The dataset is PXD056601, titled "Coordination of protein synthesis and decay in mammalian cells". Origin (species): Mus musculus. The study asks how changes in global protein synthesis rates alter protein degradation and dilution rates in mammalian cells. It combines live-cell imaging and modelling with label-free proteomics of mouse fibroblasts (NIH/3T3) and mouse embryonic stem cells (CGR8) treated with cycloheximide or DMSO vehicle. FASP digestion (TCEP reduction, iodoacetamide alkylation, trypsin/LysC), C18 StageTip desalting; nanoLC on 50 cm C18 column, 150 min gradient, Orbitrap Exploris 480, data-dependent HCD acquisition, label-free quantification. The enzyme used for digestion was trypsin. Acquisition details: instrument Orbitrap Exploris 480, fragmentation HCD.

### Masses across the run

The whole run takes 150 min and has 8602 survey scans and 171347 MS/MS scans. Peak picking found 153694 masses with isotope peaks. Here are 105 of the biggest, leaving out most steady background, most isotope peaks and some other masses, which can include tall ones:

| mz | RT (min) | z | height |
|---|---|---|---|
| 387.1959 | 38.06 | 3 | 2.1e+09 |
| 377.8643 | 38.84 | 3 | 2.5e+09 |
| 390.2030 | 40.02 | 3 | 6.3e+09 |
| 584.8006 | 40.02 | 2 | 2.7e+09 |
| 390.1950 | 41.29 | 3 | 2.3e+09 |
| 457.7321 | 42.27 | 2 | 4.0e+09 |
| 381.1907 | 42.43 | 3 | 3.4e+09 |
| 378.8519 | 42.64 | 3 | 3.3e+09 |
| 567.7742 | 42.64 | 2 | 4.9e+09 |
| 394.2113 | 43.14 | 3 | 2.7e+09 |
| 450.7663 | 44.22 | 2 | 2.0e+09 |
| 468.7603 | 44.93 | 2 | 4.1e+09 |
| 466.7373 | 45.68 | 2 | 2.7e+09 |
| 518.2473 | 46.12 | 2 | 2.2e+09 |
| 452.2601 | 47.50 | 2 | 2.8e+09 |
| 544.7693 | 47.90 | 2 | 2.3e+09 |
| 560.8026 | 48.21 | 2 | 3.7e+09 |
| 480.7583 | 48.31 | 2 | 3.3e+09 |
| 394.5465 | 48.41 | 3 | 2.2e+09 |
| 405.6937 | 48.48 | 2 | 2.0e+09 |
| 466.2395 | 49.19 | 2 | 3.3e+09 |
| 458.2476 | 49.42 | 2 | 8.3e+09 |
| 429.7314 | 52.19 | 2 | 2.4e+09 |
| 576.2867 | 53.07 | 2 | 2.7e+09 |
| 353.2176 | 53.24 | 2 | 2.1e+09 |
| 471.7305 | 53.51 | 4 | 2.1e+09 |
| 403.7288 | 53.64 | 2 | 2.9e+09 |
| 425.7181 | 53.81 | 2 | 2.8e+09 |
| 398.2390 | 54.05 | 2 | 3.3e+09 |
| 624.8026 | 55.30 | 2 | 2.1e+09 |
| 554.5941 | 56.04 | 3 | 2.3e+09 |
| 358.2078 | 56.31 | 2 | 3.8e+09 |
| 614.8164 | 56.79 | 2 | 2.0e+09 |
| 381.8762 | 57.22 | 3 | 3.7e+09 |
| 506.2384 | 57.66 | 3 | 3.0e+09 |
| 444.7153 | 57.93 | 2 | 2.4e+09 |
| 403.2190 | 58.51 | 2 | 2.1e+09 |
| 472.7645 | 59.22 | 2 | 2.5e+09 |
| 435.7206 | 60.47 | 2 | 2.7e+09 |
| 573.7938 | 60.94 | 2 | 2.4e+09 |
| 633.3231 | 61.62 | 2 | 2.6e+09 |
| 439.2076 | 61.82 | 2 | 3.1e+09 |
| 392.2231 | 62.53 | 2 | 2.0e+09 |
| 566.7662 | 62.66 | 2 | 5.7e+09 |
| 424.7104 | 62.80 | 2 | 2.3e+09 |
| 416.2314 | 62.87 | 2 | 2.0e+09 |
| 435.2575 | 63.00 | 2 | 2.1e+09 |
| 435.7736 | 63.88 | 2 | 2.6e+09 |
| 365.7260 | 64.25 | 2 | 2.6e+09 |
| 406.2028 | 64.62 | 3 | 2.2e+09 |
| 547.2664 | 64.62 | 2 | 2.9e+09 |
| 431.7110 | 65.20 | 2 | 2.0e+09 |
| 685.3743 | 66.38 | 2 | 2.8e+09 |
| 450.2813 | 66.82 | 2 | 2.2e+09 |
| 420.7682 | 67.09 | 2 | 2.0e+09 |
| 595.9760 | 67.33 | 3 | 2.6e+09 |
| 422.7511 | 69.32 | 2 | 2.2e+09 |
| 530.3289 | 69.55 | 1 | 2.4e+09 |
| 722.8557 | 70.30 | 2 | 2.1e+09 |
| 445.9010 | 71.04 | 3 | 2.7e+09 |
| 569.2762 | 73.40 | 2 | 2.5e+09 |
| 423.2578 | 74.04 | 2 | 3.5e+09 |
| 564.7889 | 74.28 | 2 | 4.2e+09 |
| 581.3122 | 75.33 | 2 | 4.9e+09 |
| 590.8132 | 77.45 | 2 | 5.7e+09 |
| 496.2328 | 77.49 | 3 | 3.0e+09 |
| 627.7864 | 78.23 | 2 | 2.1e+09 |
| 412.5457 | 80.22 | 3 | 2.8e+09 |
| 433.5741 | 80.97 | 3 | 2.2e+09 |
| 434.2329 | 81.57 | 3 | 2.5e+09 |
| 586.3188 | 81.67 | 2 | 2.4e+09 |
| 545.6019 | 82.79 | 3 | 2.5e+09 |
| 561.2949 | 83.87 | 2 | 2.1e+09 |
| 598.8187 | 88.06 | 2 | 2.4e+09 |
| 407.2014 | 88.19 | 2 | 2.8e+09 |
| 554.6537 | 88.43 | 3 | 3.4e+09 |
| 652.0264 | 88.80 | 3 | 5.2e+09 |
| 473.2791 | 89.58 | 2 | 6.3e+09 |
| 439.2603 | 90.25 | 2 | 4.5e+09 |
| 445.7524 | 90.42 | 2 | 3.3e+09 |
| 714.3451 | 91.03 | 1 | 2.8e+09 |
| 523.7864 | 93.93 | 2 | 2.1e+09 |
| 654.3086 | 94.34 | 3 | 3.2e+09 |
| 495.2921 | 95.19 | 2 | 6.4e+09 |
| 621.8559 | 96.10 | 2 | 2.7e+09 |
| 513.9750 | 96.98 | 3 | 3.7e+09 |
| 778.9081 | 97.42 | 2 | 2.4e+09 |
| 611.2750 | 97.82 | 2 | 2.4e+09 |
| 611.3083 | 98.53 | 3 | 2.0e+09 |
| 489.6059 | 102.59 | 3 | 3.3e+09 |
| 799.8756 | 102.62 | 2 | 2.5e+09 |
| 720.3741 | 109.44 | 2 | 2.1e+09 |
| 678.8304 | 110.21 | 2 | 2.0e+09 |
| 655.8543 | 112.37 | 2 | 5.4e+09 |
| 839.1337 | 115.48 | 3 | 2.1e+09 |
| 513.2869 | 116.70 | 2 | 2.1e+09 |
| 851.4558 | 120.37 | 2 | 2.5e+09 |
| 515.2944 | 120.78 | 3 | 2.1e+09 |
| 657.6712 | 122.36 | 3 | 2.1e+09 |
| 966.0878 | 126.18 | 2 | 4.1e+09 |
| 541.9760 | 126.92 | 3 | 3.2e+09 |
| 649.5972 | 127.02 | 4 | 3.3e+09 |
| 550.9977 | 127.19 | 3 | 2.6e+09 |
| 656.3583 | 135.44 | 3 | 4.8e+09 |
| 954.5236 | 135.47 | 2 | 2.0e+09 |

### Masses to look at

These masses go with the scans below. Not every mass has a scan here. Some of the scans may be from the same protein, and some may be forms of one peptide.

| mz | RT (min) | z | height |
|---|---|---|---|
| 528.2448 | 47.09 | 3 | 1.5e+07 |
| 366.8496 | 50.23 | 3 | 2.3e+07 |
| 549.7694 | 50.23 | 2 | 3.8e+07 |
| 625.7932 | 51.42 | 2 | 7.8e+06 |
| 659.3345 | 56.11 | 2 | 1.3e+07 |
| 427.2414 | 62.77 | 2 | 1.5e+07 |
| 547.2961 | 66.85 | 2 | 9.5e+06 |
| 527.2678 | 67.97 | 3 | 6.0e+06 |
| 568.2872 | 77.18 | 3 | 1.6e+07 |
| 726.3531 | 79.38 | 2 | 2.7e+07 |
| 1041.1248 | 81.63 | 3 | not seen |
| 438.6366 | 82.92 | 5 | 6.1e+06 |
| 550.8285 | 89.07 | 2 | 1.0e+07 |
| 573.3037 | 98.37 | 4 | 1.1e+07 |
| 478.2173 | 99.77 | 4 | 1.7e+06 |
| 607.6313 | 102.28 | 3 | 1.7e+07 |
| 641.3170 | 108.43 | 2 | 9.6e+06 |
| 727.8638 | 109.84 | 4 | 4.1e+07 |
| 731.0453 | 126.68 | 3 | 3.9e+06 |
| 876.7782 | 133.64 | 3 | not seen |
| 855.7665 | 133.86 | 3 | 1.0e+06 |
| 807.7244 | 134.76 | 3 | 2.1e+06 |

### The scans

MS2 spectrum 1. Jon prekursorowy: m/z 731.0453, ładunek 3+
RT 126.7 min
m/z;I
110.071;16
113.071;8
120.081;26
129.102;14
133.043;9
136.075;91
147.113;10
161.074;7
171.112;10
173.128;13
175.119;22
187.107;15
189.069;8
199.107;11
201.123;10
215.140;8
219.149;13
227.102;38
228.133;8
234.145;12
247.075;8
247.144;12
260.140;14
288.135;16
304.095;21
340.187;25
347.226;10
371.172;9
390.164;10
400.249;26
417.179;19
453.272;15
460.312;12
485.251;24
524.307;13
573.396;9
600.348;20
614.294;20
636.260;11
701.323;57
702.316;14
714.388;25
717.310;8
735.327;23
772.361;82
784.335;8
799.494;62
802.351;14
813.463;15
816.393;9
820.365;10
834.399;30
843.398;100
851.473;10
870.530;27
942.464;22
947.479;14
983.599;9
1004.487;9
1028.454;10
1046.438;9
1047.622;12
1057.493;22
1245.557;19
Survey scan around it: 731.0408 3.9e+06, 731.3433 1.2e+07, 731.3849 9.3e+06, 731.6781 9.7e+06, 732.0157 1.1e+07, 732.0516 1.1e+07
Ions assigned: 175.119 = y1 +R, 600.348 = y5, 714.388 = y6 +N, 813.463 = y7 +V, 247.144 = b2 +VF, 219.149 = a2, 120.081 = imm(F), 133.043 = imm(C(cam))
Peptide candidates:
1) VFVSTDDLLDC(+57.02)LVNPQVTR, 90%
Likely also present: AGYTDQVVIGMDVAASEFYR, charge 3, m/z 731.35; its peaks: 485.251 = y3, 614.294 = y4, 636.260 = b6, 701.323 = y5, 735.327 = b7, 772.361 = y6, 834.399 = b8, 843.398 = y7, 942.464 = y8, 947.479 = b9, 1057.493 = y9, 1245.557 = y11

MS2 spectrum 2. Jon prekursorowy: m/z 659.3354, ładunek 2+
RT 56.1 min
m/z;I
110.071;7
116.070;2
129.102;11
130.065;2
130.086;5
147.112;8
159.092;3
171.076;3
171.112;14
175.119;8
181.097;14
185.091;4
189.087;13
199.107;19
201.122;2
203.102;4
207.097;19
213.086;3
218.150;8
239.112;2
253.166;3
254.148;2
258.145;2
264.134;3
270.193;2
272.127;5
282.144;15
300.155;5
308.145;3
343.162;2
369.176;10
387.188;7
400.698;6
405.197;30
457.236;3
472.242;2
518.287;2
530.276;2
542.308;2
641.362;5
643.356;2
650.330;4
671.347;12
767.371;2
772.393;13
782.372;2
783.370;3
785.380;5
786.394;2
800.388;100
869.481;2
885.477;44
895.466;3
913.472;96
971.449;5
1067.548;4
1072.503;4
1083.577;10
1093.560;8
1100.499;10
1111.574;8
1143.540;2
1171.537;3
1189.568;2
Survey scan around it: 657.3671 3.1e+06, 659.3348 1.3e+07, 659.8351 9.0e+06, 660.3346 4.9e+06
Ions assigned: 207.097 = y2 +TS, 308.145 = y3 +T, 405.197 = y4 +P, 270.193 = b2 +LR, 542.308 = b5 +QSG, 671.347 = b6 +E, 800.388 = b7 +E, 400.698 = b7²⁺, 913.472 = b8 +L, 457.236 = b8²⁺, 1111.574 = b10 +PT, 189.087 = y2-H2O, 387.188 = y4-H2O, 253.166 = b2-NH3, 782.372 = b7-H2O, 895.466 = b8-H2O, 1093.560 = b10-H2O, 643.356 = a6, 772.393 = a7, 885.477 = a8, 1083.577 = a10, 650.330 = parent-H2O²⁺, 171.112 = int. PT-CO, 181.097 = int. PT-H2O, 185.091 = int. TT-H2O, 199.107 = int. PT, 203.102 = int. TT, 282.144 = int. PTT-H2O, 300.155 = int. PTT
Peptide candidates:
1) LRQSGEELPTTS, 99%

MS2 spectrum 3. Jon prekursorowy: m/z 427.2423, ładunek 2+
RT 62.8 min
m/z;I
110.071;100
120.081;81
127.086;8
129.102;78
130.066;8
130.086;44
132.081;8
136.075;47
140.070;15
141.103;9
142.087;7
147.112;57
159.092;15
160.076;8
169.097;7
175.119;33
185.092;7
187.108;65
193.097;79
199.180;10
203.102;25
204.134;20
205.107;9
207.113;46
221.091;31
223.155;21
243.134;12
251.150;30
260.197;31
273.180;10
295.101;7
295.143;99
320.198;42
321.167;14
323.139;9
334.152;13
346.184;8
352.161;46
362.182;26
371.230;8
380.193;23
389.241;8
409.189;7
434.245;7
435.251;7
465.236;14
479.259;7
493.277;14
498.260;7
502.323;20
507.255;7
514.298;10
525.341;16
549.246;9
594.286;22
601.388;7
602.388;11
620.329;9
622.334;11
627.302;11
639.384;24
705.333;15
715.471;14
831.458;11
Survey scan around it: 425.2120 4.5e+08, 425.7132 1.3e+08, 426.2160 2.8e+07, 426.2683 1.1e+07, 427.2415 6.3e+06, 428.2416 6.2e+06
Ions assigned: 147.112 = y1 +K, 260.197 = y2 +L, 389.241 = y3 +E, 502.323 = y4 +L, 639.384 = y5 +H, 320.198 = y5²⁺, 352.161 = b3 +DVH, 465.236 = b4 +L, 594.286 = b5 +E, 129.102 = y1-H2O, 130.086 = y1-NH3, 371.230 = y3-H2O, 334.152 = b3-H2O, 187.108 = a2, 362.182 = int. HLE-H2O, 380.193 = int. HLE, 479.259 = int. VHLE, 493.277 = int. HLEL, 110.071 = imm(H)
Peptide candidates:
1) DVHLELK, 99%

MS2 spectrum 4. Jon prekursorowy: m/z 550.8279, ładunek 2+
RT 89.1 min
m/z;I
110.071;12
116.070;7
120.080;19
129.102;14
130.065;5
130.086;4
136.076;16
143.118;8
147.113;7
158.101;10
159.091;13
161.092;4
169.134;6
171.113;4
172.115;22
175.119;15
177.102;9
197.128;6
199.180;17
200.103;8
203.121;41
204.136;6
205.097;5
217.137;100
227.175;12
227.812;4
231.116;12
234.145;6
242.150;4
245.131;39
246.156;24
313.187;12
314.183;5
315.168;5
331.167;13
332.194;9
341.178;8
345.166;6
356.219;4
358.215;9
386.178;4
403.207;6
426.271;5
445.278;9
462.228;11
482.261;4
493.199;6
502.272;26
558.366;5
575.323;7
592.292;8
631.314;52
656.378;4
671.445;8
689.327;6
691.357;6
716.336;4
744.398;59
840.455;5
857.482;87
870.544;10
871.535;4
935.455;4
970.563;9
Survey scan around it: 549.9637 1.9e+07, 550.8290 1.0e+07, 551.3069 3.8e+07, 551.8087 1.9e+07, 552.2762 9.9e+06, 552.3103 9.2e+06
Ions assigned: 147.113 = y1 +K, 204.136 = y2 +G, 332.194 = y3 +Q, 445.278 = y4 +I, 558.366 = y5 +L, 671.445 = y6 +L, 870.544 = y8 +AQ, 231.116 = b2 +MV, 656.378 = b6, 129.102 = y1-H2O, 130.086 = y1-NH3, 314.183 = y3-H2O, 315.168 = y3-NH3, 203.121 = a2
Peptide candidates:
1) MVAQLLIQGK, 90%
Likely also present: MILLEVNNR, charge 2, m/z 551.31; its peaks: 175.119 = y1, 245.131 = b2, 358.215 = b3, 403.207 = y3, 502.272 = y4, 631.314 = y5, 744.398 = y6, 857.482 = y7

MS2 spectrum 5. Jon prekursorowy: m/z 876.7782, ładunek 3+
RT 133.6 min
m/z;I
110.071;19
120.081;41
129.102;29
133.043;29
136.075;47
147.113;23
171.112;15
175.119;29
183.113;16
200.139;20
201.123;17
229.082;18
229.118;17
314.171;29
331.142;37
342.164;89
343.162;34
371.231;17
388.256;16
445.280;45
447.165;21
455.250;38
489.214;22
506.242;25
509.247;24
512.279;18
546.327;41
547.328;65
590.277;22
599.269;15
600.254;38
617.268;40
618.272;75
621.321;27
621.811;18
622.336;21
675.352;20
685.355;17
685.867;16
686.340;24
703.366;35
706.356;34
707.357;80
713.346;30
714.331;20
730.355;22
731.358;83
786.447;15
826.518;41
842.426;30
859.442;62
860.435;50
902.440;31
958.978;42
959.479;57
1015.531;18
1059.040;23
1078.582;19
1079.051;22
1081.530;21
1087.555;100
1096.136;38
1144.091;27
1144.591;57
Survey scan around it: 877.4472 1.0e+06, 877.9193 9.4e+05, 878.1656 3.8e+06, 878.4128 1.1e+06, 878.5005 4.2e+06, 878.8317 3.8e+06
Ions assigned: 175.119 = y1 +R, 675.352 = y5, 1144.591 = y10, 621.321 = y11²⁺ +P, 685.355 = y12²⁺ +K, 902.440 = y16²⁺, 958.978 = y17²⁺ +L, 1015.531 = y18²⁺ +I, 1059.040 = y19²⁺ +S, 1087.555 = y20²⁺ +G, 1144.091 = y21²⁺ +L, 229.082 = b2 +(+42.01)-AD, 342.164 = b3 +L, 455.250 = b4 +L, 512.279 = b5 +G, 1079.051 = y20-NH3²⁺, 314.171 = a3, 371.231 = int. LLGS, 959.479 = y17²⁺ M+1
Peptide candidates:
1) (+42.01)-ADLLGSILSSMEKPPSLGDQESRR, 99%

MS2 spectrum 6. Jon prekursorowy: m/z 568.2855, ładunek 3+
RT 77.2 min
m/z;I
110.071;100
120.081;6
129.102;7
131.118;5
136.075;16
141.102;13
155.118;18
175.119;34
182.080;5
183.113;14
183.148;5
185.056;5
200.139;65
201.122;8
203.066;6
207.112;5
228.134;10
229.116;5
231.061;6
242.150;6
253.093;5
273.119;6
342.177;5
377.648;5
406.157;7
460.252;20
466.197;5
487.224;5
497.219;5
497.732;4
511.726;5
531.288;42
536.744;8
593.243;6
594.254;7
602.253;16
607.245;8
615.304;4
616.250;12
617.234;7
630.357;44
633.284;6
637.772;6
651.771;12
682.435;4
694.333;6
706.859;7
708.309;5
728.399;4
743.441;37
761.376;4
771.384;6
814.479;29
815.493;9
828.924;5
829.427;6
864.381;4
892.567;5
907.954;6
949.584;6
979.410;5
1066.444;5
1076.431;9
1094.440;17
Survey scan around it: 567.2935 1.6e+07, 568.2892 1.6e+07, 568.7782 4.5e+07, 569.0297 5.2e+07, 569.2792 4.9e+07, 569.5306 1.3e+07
Ions assigned: 175.119 = y1 +R, 633.284 = y5, 761.376 = y6 +K, 242.150 = b2 +LQ, 487.224 = y4-NH3, 616.250 = y5-NH3
Peptide candidates:
1) LQQAQEMLKEAEER, 90%

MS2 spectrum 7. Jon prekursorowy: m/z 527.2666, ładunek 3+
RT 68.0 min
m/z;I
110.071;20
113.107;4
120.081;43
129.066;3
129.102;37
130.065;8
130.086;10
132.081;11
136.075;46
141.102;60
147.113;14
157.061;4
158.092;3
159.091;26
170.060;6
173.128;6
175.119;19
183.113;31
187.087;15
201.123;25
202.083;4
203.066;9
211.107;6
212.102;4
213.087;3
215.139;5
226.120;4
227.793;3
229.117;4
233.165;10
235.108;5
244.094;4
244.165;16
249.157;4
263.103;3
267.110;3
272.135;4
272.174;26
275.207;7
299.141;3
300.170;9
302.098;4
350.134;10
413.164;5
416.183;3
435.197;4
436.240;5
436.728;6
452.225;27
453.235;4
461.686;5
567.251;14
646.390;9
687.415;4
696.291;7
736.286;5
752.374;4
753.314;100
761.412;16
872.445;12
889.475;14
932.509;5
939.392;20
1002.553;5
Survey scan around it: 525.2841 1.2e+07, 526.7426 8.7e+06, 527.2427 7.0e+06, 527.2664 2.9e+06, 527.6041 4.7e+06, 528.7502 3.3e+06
Ions assigned: 147.113 = y1 +K, 275.207 = y2 +K, 646.390 = y6, 761.412 = y7 +D, 889.475 = y8 +Q, 1002.553 = y9 +I, 229.117 = b2 +EV, 129.102 = y1-H2O, 130.086 = y1-NH3, 872.445 = y8-NH3, 436.240 = y8-H2O²⁺, 436.728 = y8-NH3²⁺, 211.107 = b2-H2O, 413.164 = b4-H2O, 201.123 = a2, 350.134 = int. SDF, 120.081 = imm(F)
Peptide candidates:
1) EVSDFIQDSGQVKK, 90%
Likely also present: LWGEDYNR, charge 2, m/z 526.74; its peaks: 175.119 = y1, 300.170 = b2, 452.225 = y3, 567.251 = y4, 696.291 = y5, 753.314 = y6, 939.392 = y7

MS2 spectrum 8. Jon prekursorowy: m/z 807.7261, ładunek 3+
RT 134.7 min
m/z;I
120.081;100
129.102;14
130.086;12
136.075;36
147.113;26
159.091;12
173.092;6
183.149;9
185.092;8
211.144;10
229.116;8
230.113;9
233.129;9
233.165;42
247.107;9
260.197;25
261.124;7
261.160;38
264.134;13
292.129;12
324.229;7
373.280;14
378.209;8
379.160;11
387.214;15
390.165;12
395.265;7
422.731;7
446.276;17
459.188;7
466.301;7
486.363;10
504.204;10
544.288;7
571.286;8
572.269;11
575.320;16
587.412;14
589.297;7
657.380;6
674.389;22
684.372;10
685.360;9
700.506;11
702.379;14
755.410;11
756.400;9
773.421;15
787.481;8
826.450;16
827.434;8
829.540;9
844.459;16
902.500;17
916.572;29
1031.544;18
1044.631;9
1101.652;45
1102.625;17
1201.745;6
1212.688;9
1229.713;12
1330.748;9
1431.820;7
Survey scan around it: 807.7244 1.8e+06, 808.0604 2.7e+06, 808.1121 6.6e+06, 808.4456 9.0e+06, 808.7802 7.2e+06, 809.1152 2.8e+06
Ions assigned: 147.113 = y1 +K, 260.197 = y2 +L, 446.276 = y3 +W, 575.320 = y4 +E, 674.389 = y5 +V, 902.500 = y7 +DI, 1031.544 = y8 +E, 261.160 = b2 +FL, 129.102 = y1-H2O, 130.086 = y1-NH3, 233.165 = a2, 173.092 = int. TA, 233.129 = int. PY-CO, 261.124 = int. PY, 390.165 = int. PYE, 120.081 = imm(F), 136.075 = imm(Y), 159.091 = imm(W)
Peptide candidates:
1) FLFPYENYGSTAEDIVEWLK, 90%
Likely also present: QYSPLLAAFTTQGQSELTLLLK, charge 3, m/z 808.11; its peaks: 292.129 = b2, 373.280 = y3, 379.160 = b3, 486.363 = y4, 587.412 = y5, 589.297 = b5, 702.379 = b6, 773.421 = b7, 829.540 = y7, 844.459 = b8, 916.572 = y8, 1044.631 = y9, 1101.652 = y10, 1229.713 = y11

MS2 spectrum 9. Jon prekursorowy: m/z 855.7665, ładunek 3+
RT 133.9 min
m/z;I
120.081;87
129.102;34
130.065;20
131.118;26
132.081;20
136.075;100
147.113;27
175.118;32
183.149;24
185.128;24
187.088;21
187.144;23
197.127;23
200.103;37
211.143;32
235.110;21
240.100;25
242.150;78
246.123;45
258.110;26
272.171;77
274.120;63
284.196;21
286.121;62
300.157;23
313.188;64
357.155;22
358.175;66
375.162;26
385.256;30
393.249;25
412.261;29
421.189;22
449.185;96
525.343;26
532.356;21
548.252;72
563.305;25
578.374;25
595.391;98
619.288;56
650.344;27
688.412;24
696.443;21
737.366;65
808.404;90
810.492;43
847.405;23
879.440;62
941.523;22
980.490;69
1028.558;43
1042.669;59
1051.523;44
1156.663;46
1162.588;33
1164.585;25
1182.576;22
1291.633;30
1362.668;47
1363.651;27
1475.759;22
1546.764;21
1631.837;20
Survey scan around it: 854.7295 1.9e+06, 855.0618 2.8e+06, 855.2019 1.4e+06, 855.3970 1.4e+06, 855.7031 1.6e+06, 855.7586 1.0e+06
Ions assigned: 147.113 = y1 +K, 1162.588 = y10, 1291.633 = y11 +E, 1362.668 = y12 +A, 1475.759 = y13 +L, 1546.764 = y14 +A, 274.120 = b2 +SW, 375.162 = b3 +T, 129.102 = y1-H2O, 357.155 = b3-H2O, 246.123 = a2
Peptide candidates:
1) SWTLADSVSAALAESAEELGSWRK picked at isotope +1, 90%

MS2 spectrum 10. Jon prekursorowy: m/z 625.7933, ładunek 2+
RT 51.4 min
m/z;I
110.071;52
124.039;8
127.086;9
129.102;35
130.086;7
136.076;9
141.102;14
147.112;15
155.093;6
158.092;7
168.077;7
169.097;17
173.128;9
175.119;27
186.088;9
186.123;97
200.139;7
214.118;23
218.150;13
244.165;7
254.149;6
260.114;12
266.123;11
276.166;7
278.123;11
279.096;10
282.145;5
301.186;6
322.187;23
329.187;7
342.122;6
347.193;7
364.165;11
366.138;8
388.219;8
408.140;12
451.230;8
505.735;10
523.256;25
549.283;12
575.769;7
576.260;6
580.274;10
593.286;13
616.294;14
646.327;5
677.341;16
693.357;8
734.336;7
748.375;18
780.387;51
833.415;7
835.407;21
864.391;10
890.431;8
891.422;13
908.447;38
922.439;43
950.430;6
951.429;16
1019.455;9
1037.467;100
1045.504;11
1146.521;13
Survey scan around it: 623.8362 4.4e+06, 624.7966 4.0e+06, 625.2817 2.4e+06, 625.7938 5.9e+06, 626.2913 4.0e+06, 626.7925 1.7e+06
Ions assigned: 175.119 = y1 +R, 276.166 = y2 +T, 549.283 = y4 +C(+57.02)L, 677.341 = y5 +Q, 748.375 = y6 +A, 835.407 = y7 +S, 922.439 = y8 +S, 1037.467 = y9 +D, 214.118 = b2 +NV, 158.092 = y1-NH3, 1019.455 = y9-H2O, 186.123 = a2
Peptide candidates:
1) NVDSSAQC(+57.02)LTR, 99%

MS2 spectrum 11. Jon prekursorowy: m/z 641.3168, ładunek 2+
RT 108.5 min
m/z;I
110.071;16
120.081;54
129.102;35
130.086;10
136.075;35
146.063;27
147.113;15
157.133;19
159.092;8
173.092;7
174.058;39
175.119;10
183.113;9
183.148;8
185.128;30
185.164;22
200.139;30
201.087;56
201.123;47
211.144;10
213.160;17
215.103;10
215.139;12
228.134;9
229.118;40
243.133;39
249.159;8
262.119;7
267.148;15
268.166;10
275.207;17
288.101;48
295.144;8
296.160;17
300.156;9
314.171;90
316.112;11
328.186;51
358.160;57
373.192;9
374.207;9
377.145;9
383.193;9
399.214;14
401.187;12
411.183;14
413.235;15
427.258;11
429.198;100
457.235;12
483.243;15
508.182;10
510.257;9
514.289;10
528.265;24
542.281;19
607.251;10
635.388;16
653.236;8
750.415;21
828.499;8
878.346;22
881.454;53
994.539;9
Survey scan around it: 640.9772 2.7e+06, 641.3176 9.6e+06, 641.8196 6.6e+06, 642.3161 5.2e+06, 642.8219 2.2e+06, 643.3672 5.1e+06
Ions assigned: 147.113 = y1 +K, 275.207 = y2 +K, 635.388 = y5 +FNV, 750.415 = y6 +D, 881.454 = y7 +M, 994.539 = y8 +I, 174.058 = b1 +(+42.01)-M, 288.101 = b2 +N, 401.187 = b3 +I, 129.102 = y1-H2O, 130.086 = y1-NH3, 146.063 = a1, 373.192 = a3, 377.145 = int. DFN, 508.182 = int. MDFN, 120.081 = imm(F)
Peptide candidates:
1) (+42.01)-MNIMDFNVKK, 99%

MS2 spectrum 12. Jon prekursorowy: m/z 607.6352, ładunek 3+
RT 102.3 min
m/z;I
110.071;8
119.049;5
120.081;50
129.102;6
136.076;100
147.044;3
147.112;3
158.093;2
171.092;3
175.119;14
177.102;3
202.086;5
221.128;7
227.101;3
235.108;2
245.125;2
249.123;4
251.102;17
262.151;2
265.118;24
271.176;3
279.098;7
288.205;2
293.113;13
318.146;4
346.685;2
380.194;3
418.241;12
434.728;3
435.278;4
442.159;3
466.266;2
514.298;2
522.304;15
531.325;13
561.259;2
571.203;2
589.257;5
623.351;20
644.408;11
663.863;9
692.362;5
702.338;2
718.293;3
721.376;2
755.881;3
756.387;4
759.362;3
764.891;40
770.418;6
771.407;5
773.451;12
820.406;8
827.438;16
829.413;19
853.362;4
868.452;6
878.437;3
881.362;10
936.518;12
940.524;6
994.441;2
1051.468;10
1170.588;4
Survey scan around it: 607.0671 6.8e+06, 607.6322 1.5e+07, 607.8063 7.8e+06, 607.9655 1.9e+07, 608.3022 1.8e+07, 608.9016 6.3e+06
Ions assigned: 175.119 = y1 +R, 288.205 = y2 +I, 522.304 = y4 +SF, 623.351 = y5 +T, 770.418 = y6 +F, 827.438 = y7 +G, 940.524 = y8 +L, 663.863 = y11²⁺ +RTE, 721.376 = y12²⁺ +D, 764.891 = y13²⁺ +S, 829.413 = y14²⁺ +E, 293.113 = b2 +YE, 881.362 = b7, 994.441 = b8 +L, 1051.468 = b9 +G, 158.093 = y1-NH3, 271.176 = y2-NH3, 418.241 = y3-NH3, 755.881 = y13-H2O²⁺, 820.406 = y14-H2O²⁺, 265.118 = a2, 853.362 = a7, 221.128 = int. FT-CO, 235.108 = int. SF, 249.123 = int. FT, 120.081 = imm(F), 136.076 = imm(Y), 756.387 = y13-H2O²⁺ M+1
Peptide candidates:
1) YESDRTELGFTSFIR, 90%

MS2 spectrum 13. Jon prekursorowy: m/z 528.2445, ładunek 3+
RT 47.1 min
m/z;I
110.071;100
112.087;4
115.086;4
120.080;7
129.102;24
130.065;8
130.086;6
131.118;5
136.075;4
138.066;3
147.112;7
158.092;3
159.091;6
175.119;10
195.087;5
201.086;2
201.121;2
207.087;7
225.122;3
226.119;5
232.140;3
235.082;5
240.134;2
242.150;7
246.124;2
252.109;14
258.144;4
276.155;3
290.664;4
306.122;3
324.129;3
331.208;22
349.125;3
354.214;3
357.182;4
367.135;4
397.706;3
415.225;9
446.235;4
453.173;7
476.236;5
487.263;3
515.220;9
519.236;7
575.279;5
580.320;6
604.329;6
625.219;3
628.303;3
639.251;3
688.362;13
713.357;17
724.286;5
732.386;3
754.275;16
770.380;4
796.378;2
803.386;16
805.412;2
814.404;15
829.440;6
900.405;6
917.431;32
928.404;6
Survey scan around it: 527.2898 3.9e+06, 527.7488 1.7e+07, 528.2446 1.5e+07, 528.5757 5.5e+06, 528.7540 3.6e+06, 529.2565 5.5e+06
Ions assigned: 147.112 = y1 +K, 276.155 = y2 +E, 476.236 = y4 +AE, 604.329 = y5 +K, 732.386 = y6 +Q, 829.440 = y7 +P, 415.225 = y7²⁺, 195.087 = b2 +HG, 324.129 = b3 +E, 453.173 = b4 +E, 639.251 = b5 +W, 754.275 = b6 +D, 129.102 = y1-H2O, 130.086 = y1-NH3, 258.144 = y2-H2O, 306.122 = b3-H2O, 354.214 = int. PQK, 110.071 = imm(H), 159.091 = imm(W)
Peptide candidates:
1) HGEEWDPQKAEEK, 99%
Likely also present: HNDLEDVGR, charge 2, m/z 527.75; its peaks: 175.119 = y1, 232.140 = y2, 252.109 = b2, 331.208 = y3, 367.135 = b3, 446.235 = y4, 575.279 = y5, 688.362 = y6, 724.286 = b6, 803.386 = y7, 917.431 = y8

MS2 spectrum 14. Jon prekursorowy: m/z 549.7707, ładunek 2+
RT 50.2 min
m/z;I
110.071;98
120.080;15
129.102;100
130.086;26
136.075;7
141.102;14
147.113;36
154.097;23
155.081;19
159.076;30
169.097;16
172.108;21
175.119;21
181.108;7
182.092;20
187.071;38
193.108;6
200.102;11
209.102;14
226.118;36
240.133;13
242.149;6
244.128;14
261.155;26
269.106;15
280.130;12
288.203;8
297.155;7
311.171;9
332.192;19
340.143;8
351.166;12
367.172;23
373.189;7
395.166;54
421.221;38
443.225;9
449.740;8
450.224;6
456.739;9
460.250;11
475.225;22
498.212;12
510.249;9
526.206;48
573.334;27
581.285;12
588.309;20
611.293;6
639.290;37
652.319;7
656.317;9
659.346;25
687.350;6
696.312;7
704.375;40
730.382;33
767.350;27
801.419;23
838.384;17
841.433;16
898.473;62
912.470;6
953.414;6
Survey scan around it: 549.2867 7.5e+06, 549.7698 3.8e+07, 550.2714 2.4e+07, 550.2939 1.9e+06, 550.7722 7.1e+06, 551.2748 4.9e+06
Ions assigned: 147.113 = y1 +K, 261.155 = y2 +N, 332.192 = y3 +A, 460.250 = y4 +Q, 573.334 = y5 +L, 704.375 = y6 +M, 841.433 = y7 +H, 421.221 = y7²⁺, 912.470 = y8 +A, 456.739 = y8²⁺, 187.071 = b2 +DA, 395.166 = b4 +AH, 526.206 = b5 +M, 639.290 = b6 +L, 767.350 = b7 +Q, 838.384 = b8 +A, 129.102 = y1-H2O, 130.086 = y1-NH3, 244.128 = y2-NH3, 443.225 = y4-NH3, 687.350 = y6-NH3, 159.076 = a2, 367.172 = a4, 498.212 = a5, 611.293 = a6, 181.108 = int. AH-CO, 209.102 = int. AH, 242.149 = int. LQ, 269.106 = int. HM, 340.143 = int. AHM, 373.189 = int. MLQ, 510.249 = int. HMLQ, 110.071 = imm(H)
Peptide candidates:
1) DAAHMLQANK, 99%
Likely also present: QAPAAALGQDR, charge 2, m/z 549.29; its peaks: 175.119 = y1, 200.102 = b2, 297.155 = b3, 475.225 = y4, 588.309 = y5, 659.346 = y6, 730.382 = y7, 801.419 = y8, 898.473 = y9

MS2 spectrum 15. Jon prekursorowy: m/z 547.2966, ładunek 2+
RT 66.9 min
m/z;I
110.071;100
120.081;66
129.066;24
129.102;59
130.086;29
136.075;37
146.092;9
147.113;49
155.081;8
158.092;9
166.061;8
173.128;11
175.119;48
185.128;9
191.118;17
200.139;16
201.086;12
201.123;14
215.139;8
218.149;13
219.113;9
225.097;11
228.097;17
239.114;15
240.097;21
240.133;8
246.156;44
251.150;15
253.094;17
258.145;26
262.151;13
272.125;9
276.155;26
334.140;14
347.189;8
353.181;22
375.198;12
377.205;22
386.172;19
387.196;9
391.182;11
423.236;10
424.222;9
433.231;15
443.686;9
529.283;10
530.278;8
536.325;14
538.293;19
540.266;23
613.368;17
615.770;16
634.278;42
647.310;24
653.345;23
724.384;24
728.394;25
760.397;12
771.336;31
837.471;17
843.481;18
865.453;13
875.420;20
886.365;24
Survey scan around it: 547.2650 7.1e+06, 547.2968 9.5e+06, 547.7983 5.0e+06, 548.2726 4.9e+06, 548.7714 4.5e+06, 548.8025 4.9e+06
Ions assigned: 147.113 = y1 +K, 276.155 = y2 +E, 377.205 = y3 +T, 540.266 = y4 +Y, 653.345 = y5 +L, 724.384 = y6 +A, 837.471 = y7 +L, 129.102 = y1-H2O, 130.086 = y1-NH3, 258.145 = y2-H2O, 239.114 = b2-H2O, 240.097 = b2-NH3, 353.181 = b3-NH3, 423.236 = b4-H2O, 424.222 = b4-NH3, 538.293 = parent-H2O²⁺, 136.075 = imm(Y)
Peptide candidates:
1) QQLALYTEK, 99%

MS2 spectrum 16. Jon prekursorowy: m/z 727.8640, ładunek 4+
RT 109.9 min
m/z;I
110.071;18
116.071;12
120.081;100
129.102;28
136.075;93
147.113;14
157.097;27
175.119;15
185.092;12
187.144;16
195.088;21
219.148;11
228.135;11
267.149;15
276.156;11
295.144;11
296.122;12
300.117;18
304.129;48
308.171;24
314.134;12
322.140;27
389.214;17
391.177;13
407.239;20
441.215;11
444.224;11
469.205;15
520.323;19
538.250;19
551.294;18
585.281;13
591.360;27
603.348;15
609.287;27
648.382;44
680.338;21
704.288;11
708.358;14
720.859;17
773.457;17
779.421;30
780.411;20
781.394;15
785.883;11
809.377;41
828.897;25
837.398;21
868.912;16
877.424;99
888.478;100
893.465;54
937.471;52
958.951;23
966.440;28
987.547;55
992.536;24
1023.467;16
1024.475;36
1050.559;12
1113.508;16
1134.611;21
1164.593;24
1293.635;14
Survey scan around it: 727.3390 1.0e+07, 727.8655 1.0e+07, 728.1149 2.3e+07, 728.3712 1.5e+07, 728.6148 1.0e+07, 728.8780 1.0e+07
Ions assigned: 175.119 = y1 +R, 551.294 = y4 +YNV, 680.338 = y5 +E, 809.377 = y6 +E, 937.471 = y7 +K, 1050.559 = y8 +I, 1164.593 = y9 +N, 1293.635 = y10 +E, 720.859 = y11²⁺ +F, 828.897 = y13²⁺ +SE, 877.424 = y14²⁺ +P, 585.281 = y14³⁺, 958.951 = y15²⁺ +Y, 195.088 = b2 +GH, 308.171 = b3 +I, 407.239 = b4 +V, 520.323 = b5 +L, 591.360 = b6 +A, 648.382 = b7 +G, 779.421 = b8 +M, 893.465 = b9 +N, 992.536 = b10 +V, 868.912 = y14-NH3²⁺, 157.097 = int. PS-CO, 185.092 = int. PS, 228.135 = int. NI, 296.122 = int. PSE-H2O, 314.134 = int. PSE, 704.288 = int. PSEFEN, 110.071 = imm(H), 120.081 = imm(F), 136.075 = imm(Y)
Peptide candidates:
1) GHIVLAGMNVYPSEFENIKEEYNVR, 99%

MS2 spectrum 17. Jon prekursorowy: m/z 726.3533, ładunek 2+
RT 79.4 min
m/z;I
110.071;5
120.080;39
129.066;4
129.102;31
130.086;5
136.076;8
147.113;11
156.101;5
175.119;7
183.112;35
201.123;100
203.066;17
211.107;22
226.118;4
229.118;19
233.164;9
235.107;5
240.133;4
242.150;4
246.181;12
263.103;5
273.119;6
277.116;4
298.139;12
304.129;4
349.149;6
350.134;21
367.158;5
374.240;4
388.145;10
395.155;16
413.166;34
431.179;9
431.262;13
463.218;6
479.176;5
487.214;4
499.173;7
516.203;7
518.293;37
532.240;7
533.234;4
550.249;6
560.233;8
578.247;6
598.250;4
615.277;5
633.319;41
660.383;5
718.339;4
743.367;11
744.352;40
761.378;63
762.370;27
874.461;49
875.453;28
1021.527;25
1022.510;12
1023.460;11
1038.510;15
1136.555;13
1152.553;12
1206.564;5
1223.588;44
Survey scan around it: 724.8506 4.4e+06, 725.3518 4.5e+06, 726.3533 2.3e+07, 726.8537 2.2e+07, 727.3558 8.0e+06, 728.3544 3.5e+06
Compared with scan 7, this peptide measures about 128.09 Da lighter. Shared peaks include that scan's b2 and y1. Shifted by that mass: that scan's y6 to 518.293 (y5 here), y7 to 633.319 (y6 here), y8 to 761.378 (y7 here), y9 to 874.461 (y8 here).
Ions assigned: 147.113 = y1 +K, 246.181 = y2 +V, 374.240 = y3 +Q, 431.262 = y4 +G, 518.293 = y5 +S, 633.319 = y6 +D, 761.378 = y7 +Q, 874.461 = y8 +I, 1021.527 = y9 +F, 1136.555 = y10 +D, 1223.588 = y11 +S, 229.118 = b2 +EV, 431.179 = b4 +SD, 578.247 = b5 +F, 129.102 = y1-H2O, 130.086 = y1-NH3, 743.367 = y7-H2O, 744.352 = y7-NH3, 1206.564 = y11-NH3, 211.107 = b2-H2O, 298.139 = b3-H2O, 413.166 = b4-H2O, 560.233 = b5-H2O, 201.123 = a2, 550.249 = a5, 203.066 = int. SD, 235.107 = int. DF-CO, 242.150 = int. IQ, 263.103 = int. DF, 273.119 = int. SGQ, 350.134 = int. SDF, 388.145 = int. QDSG, 463.218 = int. SDFI, 120.080 = imm(F)
Peptide candidates:
1) EVSDFIQDSGQVK, 99%

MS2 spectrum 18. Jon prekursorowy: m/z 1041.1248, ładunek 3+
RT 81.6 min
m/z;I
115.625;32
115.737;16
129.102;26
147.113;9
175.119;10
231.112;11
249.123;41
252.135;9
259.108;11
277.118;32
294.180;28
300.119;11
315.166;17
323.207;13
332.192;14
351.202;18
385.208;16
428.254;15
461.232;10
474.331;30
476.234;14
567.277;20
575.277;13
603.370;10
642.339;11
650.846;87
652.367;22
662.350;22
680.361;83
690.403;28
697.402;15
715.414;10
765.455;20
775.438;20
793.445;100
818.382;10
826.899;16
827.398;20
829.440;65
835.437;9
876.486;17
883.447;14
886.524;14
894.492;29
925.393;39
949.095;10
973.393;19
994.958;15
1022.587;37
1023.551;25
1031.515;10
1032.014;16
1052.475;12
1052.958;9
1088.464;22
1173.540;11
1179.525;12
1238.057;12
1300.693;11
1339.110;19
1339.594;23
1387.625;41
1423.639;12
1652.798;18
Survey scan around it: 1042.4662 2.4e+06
Compared with scan 13, this peptide measures about 1538.64 Da heavier. Recurring here: scan 13's y1, y4 and y7.
Ions assigned: 147.113 = y1 +K, 476.234 = y4 +AEE, 829.440 = y7 +PQK, 994.958 = y16²⁺, 1052.475 = y17²⁺ +D, 1173.540 = y19²⁺ +EL, 1238.057 = y20²⁺ +E, 1339.110 = y22²⁺ +SD, 1387.625 = y23²⁺ +P, 949.095 = y24³⁺ +A, 277.118 = b2 +EF, 1423.639 = b24²⁺, 129.102 = y1-H2O, 259.108 = b2-H2O, 249.123 = a2, 300.119 = int. PSD
Peptide candidates:
1) EFAPSDEELDSYRHGEEWDPQKAEEK, 90%

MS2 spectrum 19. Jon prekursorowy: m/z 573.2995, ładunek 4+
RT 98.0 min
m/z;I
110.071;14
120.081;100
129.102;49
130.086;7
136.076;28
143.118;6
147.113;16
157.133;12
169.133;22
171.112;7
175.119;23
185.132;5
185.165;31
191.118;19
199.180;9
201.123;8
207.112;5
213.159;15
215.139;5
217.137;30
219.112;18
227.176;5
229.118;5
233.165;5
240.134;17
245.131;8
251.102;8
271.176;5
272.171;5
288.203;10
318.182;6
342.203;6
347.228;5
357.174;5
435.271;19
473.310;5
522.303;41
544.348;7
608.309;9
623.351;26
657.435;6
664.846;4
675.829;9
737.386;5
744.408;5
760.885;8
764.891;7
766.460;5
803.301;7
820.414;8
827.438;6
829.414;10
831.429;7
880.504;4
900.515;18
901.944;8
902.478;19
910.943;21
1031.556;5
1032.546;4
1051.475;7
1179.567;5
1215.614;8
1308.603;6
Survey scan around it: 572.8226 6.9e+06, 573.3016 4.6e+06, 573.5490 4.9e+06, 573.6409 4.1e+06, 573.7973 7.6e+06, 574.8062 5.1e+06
Against scan 12, the neutral mass is about 469.29 Da heavier. Recurring here: scan 12's y1, y2, y4, y5, y7, y13²⁺ and y14²⁺.
Ions assigned: 175.119 = y1 +R, 288.203 = y2 +I, 435.271 = y3 +F, 522.303 = y4 +S, 623.351 = y5 +T, 827.438 = y7 +GF, 764.891 = y13²⁺, 829.414 = y14²⁺ +E, 910.943 = y15²⁺ +Y, 213.159 = b2 +LV, 342.203 = b3 +E, 675.829 = b11²⁺, 760.885 = b13²⁺ +LG, 271.176 = y2-NH3, 820.414 = y14-H2O²⁺, 901.944 = y15-H2O²⁺, 831.429 = b7-H2O, 185.165 = a2, 143.118 = int. LG-CO, 171.112 = int. LG, 201.123 = int. VE-CO, 229.118 = int. VE, 318.182 = int. LGF, 120.081 = imm(F), 136.076 = imm(Y)
Peptide candidates:
1) LVEKYESDRTELGFTSFIR, 99%

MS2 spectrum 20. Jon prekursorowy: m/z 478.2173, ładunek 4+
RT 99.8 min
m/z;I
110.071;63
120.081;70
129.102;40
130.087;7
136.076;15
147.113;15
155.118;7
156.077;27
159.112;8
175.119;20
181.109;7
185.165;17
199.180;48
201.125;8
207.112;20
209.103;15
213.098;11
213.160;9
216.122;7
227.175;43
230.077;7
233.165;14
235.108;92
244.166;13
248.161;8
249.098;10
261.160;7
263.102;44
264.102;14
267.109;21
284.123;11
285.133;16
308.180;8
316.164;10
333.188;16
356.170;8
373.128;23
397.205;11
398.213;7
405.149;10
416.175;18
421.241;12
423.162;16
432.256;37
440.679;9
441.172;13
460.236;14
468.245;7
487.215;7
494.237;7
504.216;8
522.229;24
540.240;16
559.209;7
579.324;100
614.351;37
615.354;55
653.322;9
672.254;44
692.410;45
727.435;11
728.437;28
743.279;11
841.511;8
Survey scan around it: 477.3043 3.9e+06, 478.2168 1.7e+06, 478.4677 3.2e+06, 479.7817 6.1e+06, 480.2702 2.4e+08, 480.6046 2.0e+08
Ions assigned: 156.077 = y1 +H, 213.098 = y2 +G, 373.128 = y3 +C(+57.02), 559.209 = y4 +W, 672.254 = y5 +P(+15.99), 440.679 = y7²⁺ +HA, 267.109 = b2 +EH, 441.172 = b4 +SS, 540.240 = b5 +V, 653.322 = b6 +L, 249.098 = b2-H2O, 423.162 = b4-H2O, 522.229 = b5-H2O, 356.170 = int. FHA, 416.175 = int. MFH, 487.215 = int. MFHA, 110.071 = imm(H), 120.081 = imm(F)
Peptide candidates:
1) EHSSVLVMFHAP(+15.99)WC(+57.02)GH, 98%

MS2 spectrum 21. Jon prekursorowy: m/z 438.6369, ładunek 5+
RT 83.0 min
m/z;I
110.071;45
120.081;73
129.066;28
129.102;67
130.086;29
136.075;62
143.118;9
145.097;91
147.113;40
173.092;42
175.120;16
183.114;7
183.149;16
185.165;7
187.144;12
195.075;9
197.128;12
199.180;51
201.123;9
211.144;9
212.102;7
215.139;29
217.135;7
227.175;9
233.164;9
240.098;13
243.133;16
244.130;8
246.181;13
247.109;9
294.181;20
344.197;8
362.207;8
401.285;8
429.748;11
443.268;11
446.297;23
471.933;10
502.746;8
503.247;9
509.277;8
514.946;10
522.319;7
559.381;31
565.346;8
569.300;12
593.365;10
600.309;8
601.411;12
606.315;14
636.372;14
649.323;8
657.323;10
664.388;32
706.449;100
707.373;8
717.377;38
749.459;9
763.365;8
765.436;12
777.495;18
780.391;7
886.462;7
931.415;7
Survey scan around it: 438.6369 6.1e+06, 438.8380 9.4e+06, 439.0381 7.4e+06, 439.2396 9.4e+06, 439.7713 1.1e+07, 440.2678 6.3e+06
Ions assigned: 147.113 = y1 +K, 294.181 = y2 +F, 197.128 = y3²⁺ +V, 636.372 = y5 +DK, 749.459 = y6 +I, 471.933 = y11³⁺, 514.946 = y12³⁺ +E, 569.300 = y13³⁺ +Y, 227.175 = b2 +LI, 129.102 = y1-H2O, 130.086 = y1-NH3, 199.180 = a2, 110.071 = imm(H), 120.081 = imm(F), 136.075 = imm(Y)
Peptide candidates:
1) LIEQYELREEHIDKVFK, 99%

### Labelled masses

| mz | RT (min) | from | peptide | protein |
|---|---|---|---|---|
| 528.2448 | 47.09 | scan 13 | HGEEWDPQKAEEK | Spag7 |
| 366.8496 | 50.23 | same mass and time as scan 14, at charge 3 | DAAHMLQANK | Spag7 |
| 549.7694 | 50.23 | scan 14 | DAAHMLQANK | Spag7 |
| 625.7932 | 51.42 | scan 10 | NVDSSAQC(+57.02)LTR | Urb1 |
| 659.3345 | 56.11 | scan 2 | LRQSGEELPTTS | Spag7 |
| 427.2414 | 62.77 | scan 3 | DVHLELK | Pank2 (or a close relative) |
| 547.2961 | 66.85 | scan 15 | QQLALYTEK | Txlna |
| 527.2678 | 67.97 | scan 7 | EVSDFIQDSGQVKK | Spag7 |
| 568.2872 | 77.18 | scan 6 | LQQAQEMLKEAEER | Txlna |
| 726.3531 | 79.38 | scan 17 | EVSDFIQDSGQVK | Spag7 |
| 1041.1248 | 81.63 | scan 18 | EFAPSDEELDSYRHGEEWDPQKAEEK | Spag7 |
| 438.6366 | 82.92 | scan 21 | LIEQYELREEHIDKVFK | Txlna |
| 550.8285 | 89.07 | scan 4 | MVAQLLIQGK | Hspbap1 |
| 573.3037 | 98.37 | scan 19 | LVEKYESDRTELGFTSFIR | Pdia5 |
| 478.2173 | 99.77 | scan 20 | EHSSVLVMFHAP(+15.99)WC(+57.02)GH | Pdia5 |
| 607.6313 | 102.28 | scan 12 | YESDRTELGFTSFIR | Pdia5 |
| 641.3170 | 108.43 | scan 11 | (+42.01)-MNIMDFNVKK | Sh3glb1 |
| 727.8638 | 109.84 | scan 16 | GHIVLAGMNVYPSEFENIKEEYNVR | Pdia5 |
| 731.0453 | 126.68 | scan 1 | VFVSTDDLLDC(+57.02)LVNPQVTR | Hspbap1 |
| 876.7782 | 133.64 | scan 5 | (+42.01)-ADLLGSILSSMEKPPSLGDQESRR | Spag7 |
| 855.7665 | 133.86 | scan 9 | SWTLADSVSAALAESAEELGSWRK picked at isotope +1 | Urb1 |
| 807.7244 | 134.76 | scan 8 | FLFPYENYGSTAEDIVEWLK | Pdia5 |

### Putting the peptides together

- Scans 1 and 4: 2 peptides of HSPB1-associated protein 1 (Hspbap1, Q8BK58). These scans cover residues 450-478 of its 483 residues.
- Scans 2, 5, 7, 13, 14, 17 and 18: 7 peptides of Sperm-associated antigen 7 (Spag7, Q7TNE3). These scans cover residues 2-25, 55-68, 110-135, 178-187 and 216-227 of its 227 residues.
- Scans 6, 15 and 21: 3 peptides of Alpha-taxilin (Txlna, Q6PAM1). These scans cover residues 312-328, 341-354 and 385-393 of its 554 residues.
- Scans 8, 12, 16, 19 and 20: 5 peptides of Protein disulfide-isomerase A5 (Pdia5, Q921X9). These scans cover residues 199-223, 236-255, 290-305 and 482-500 of its 517 residues.
- Scans 9 and 10: 2 peptides of Nucleolar pre-ribosomal-associated protein 1 (Urb1, Q571H0). These scans cover residues 1354-1377 and 2262-2272 of its 2274 residues.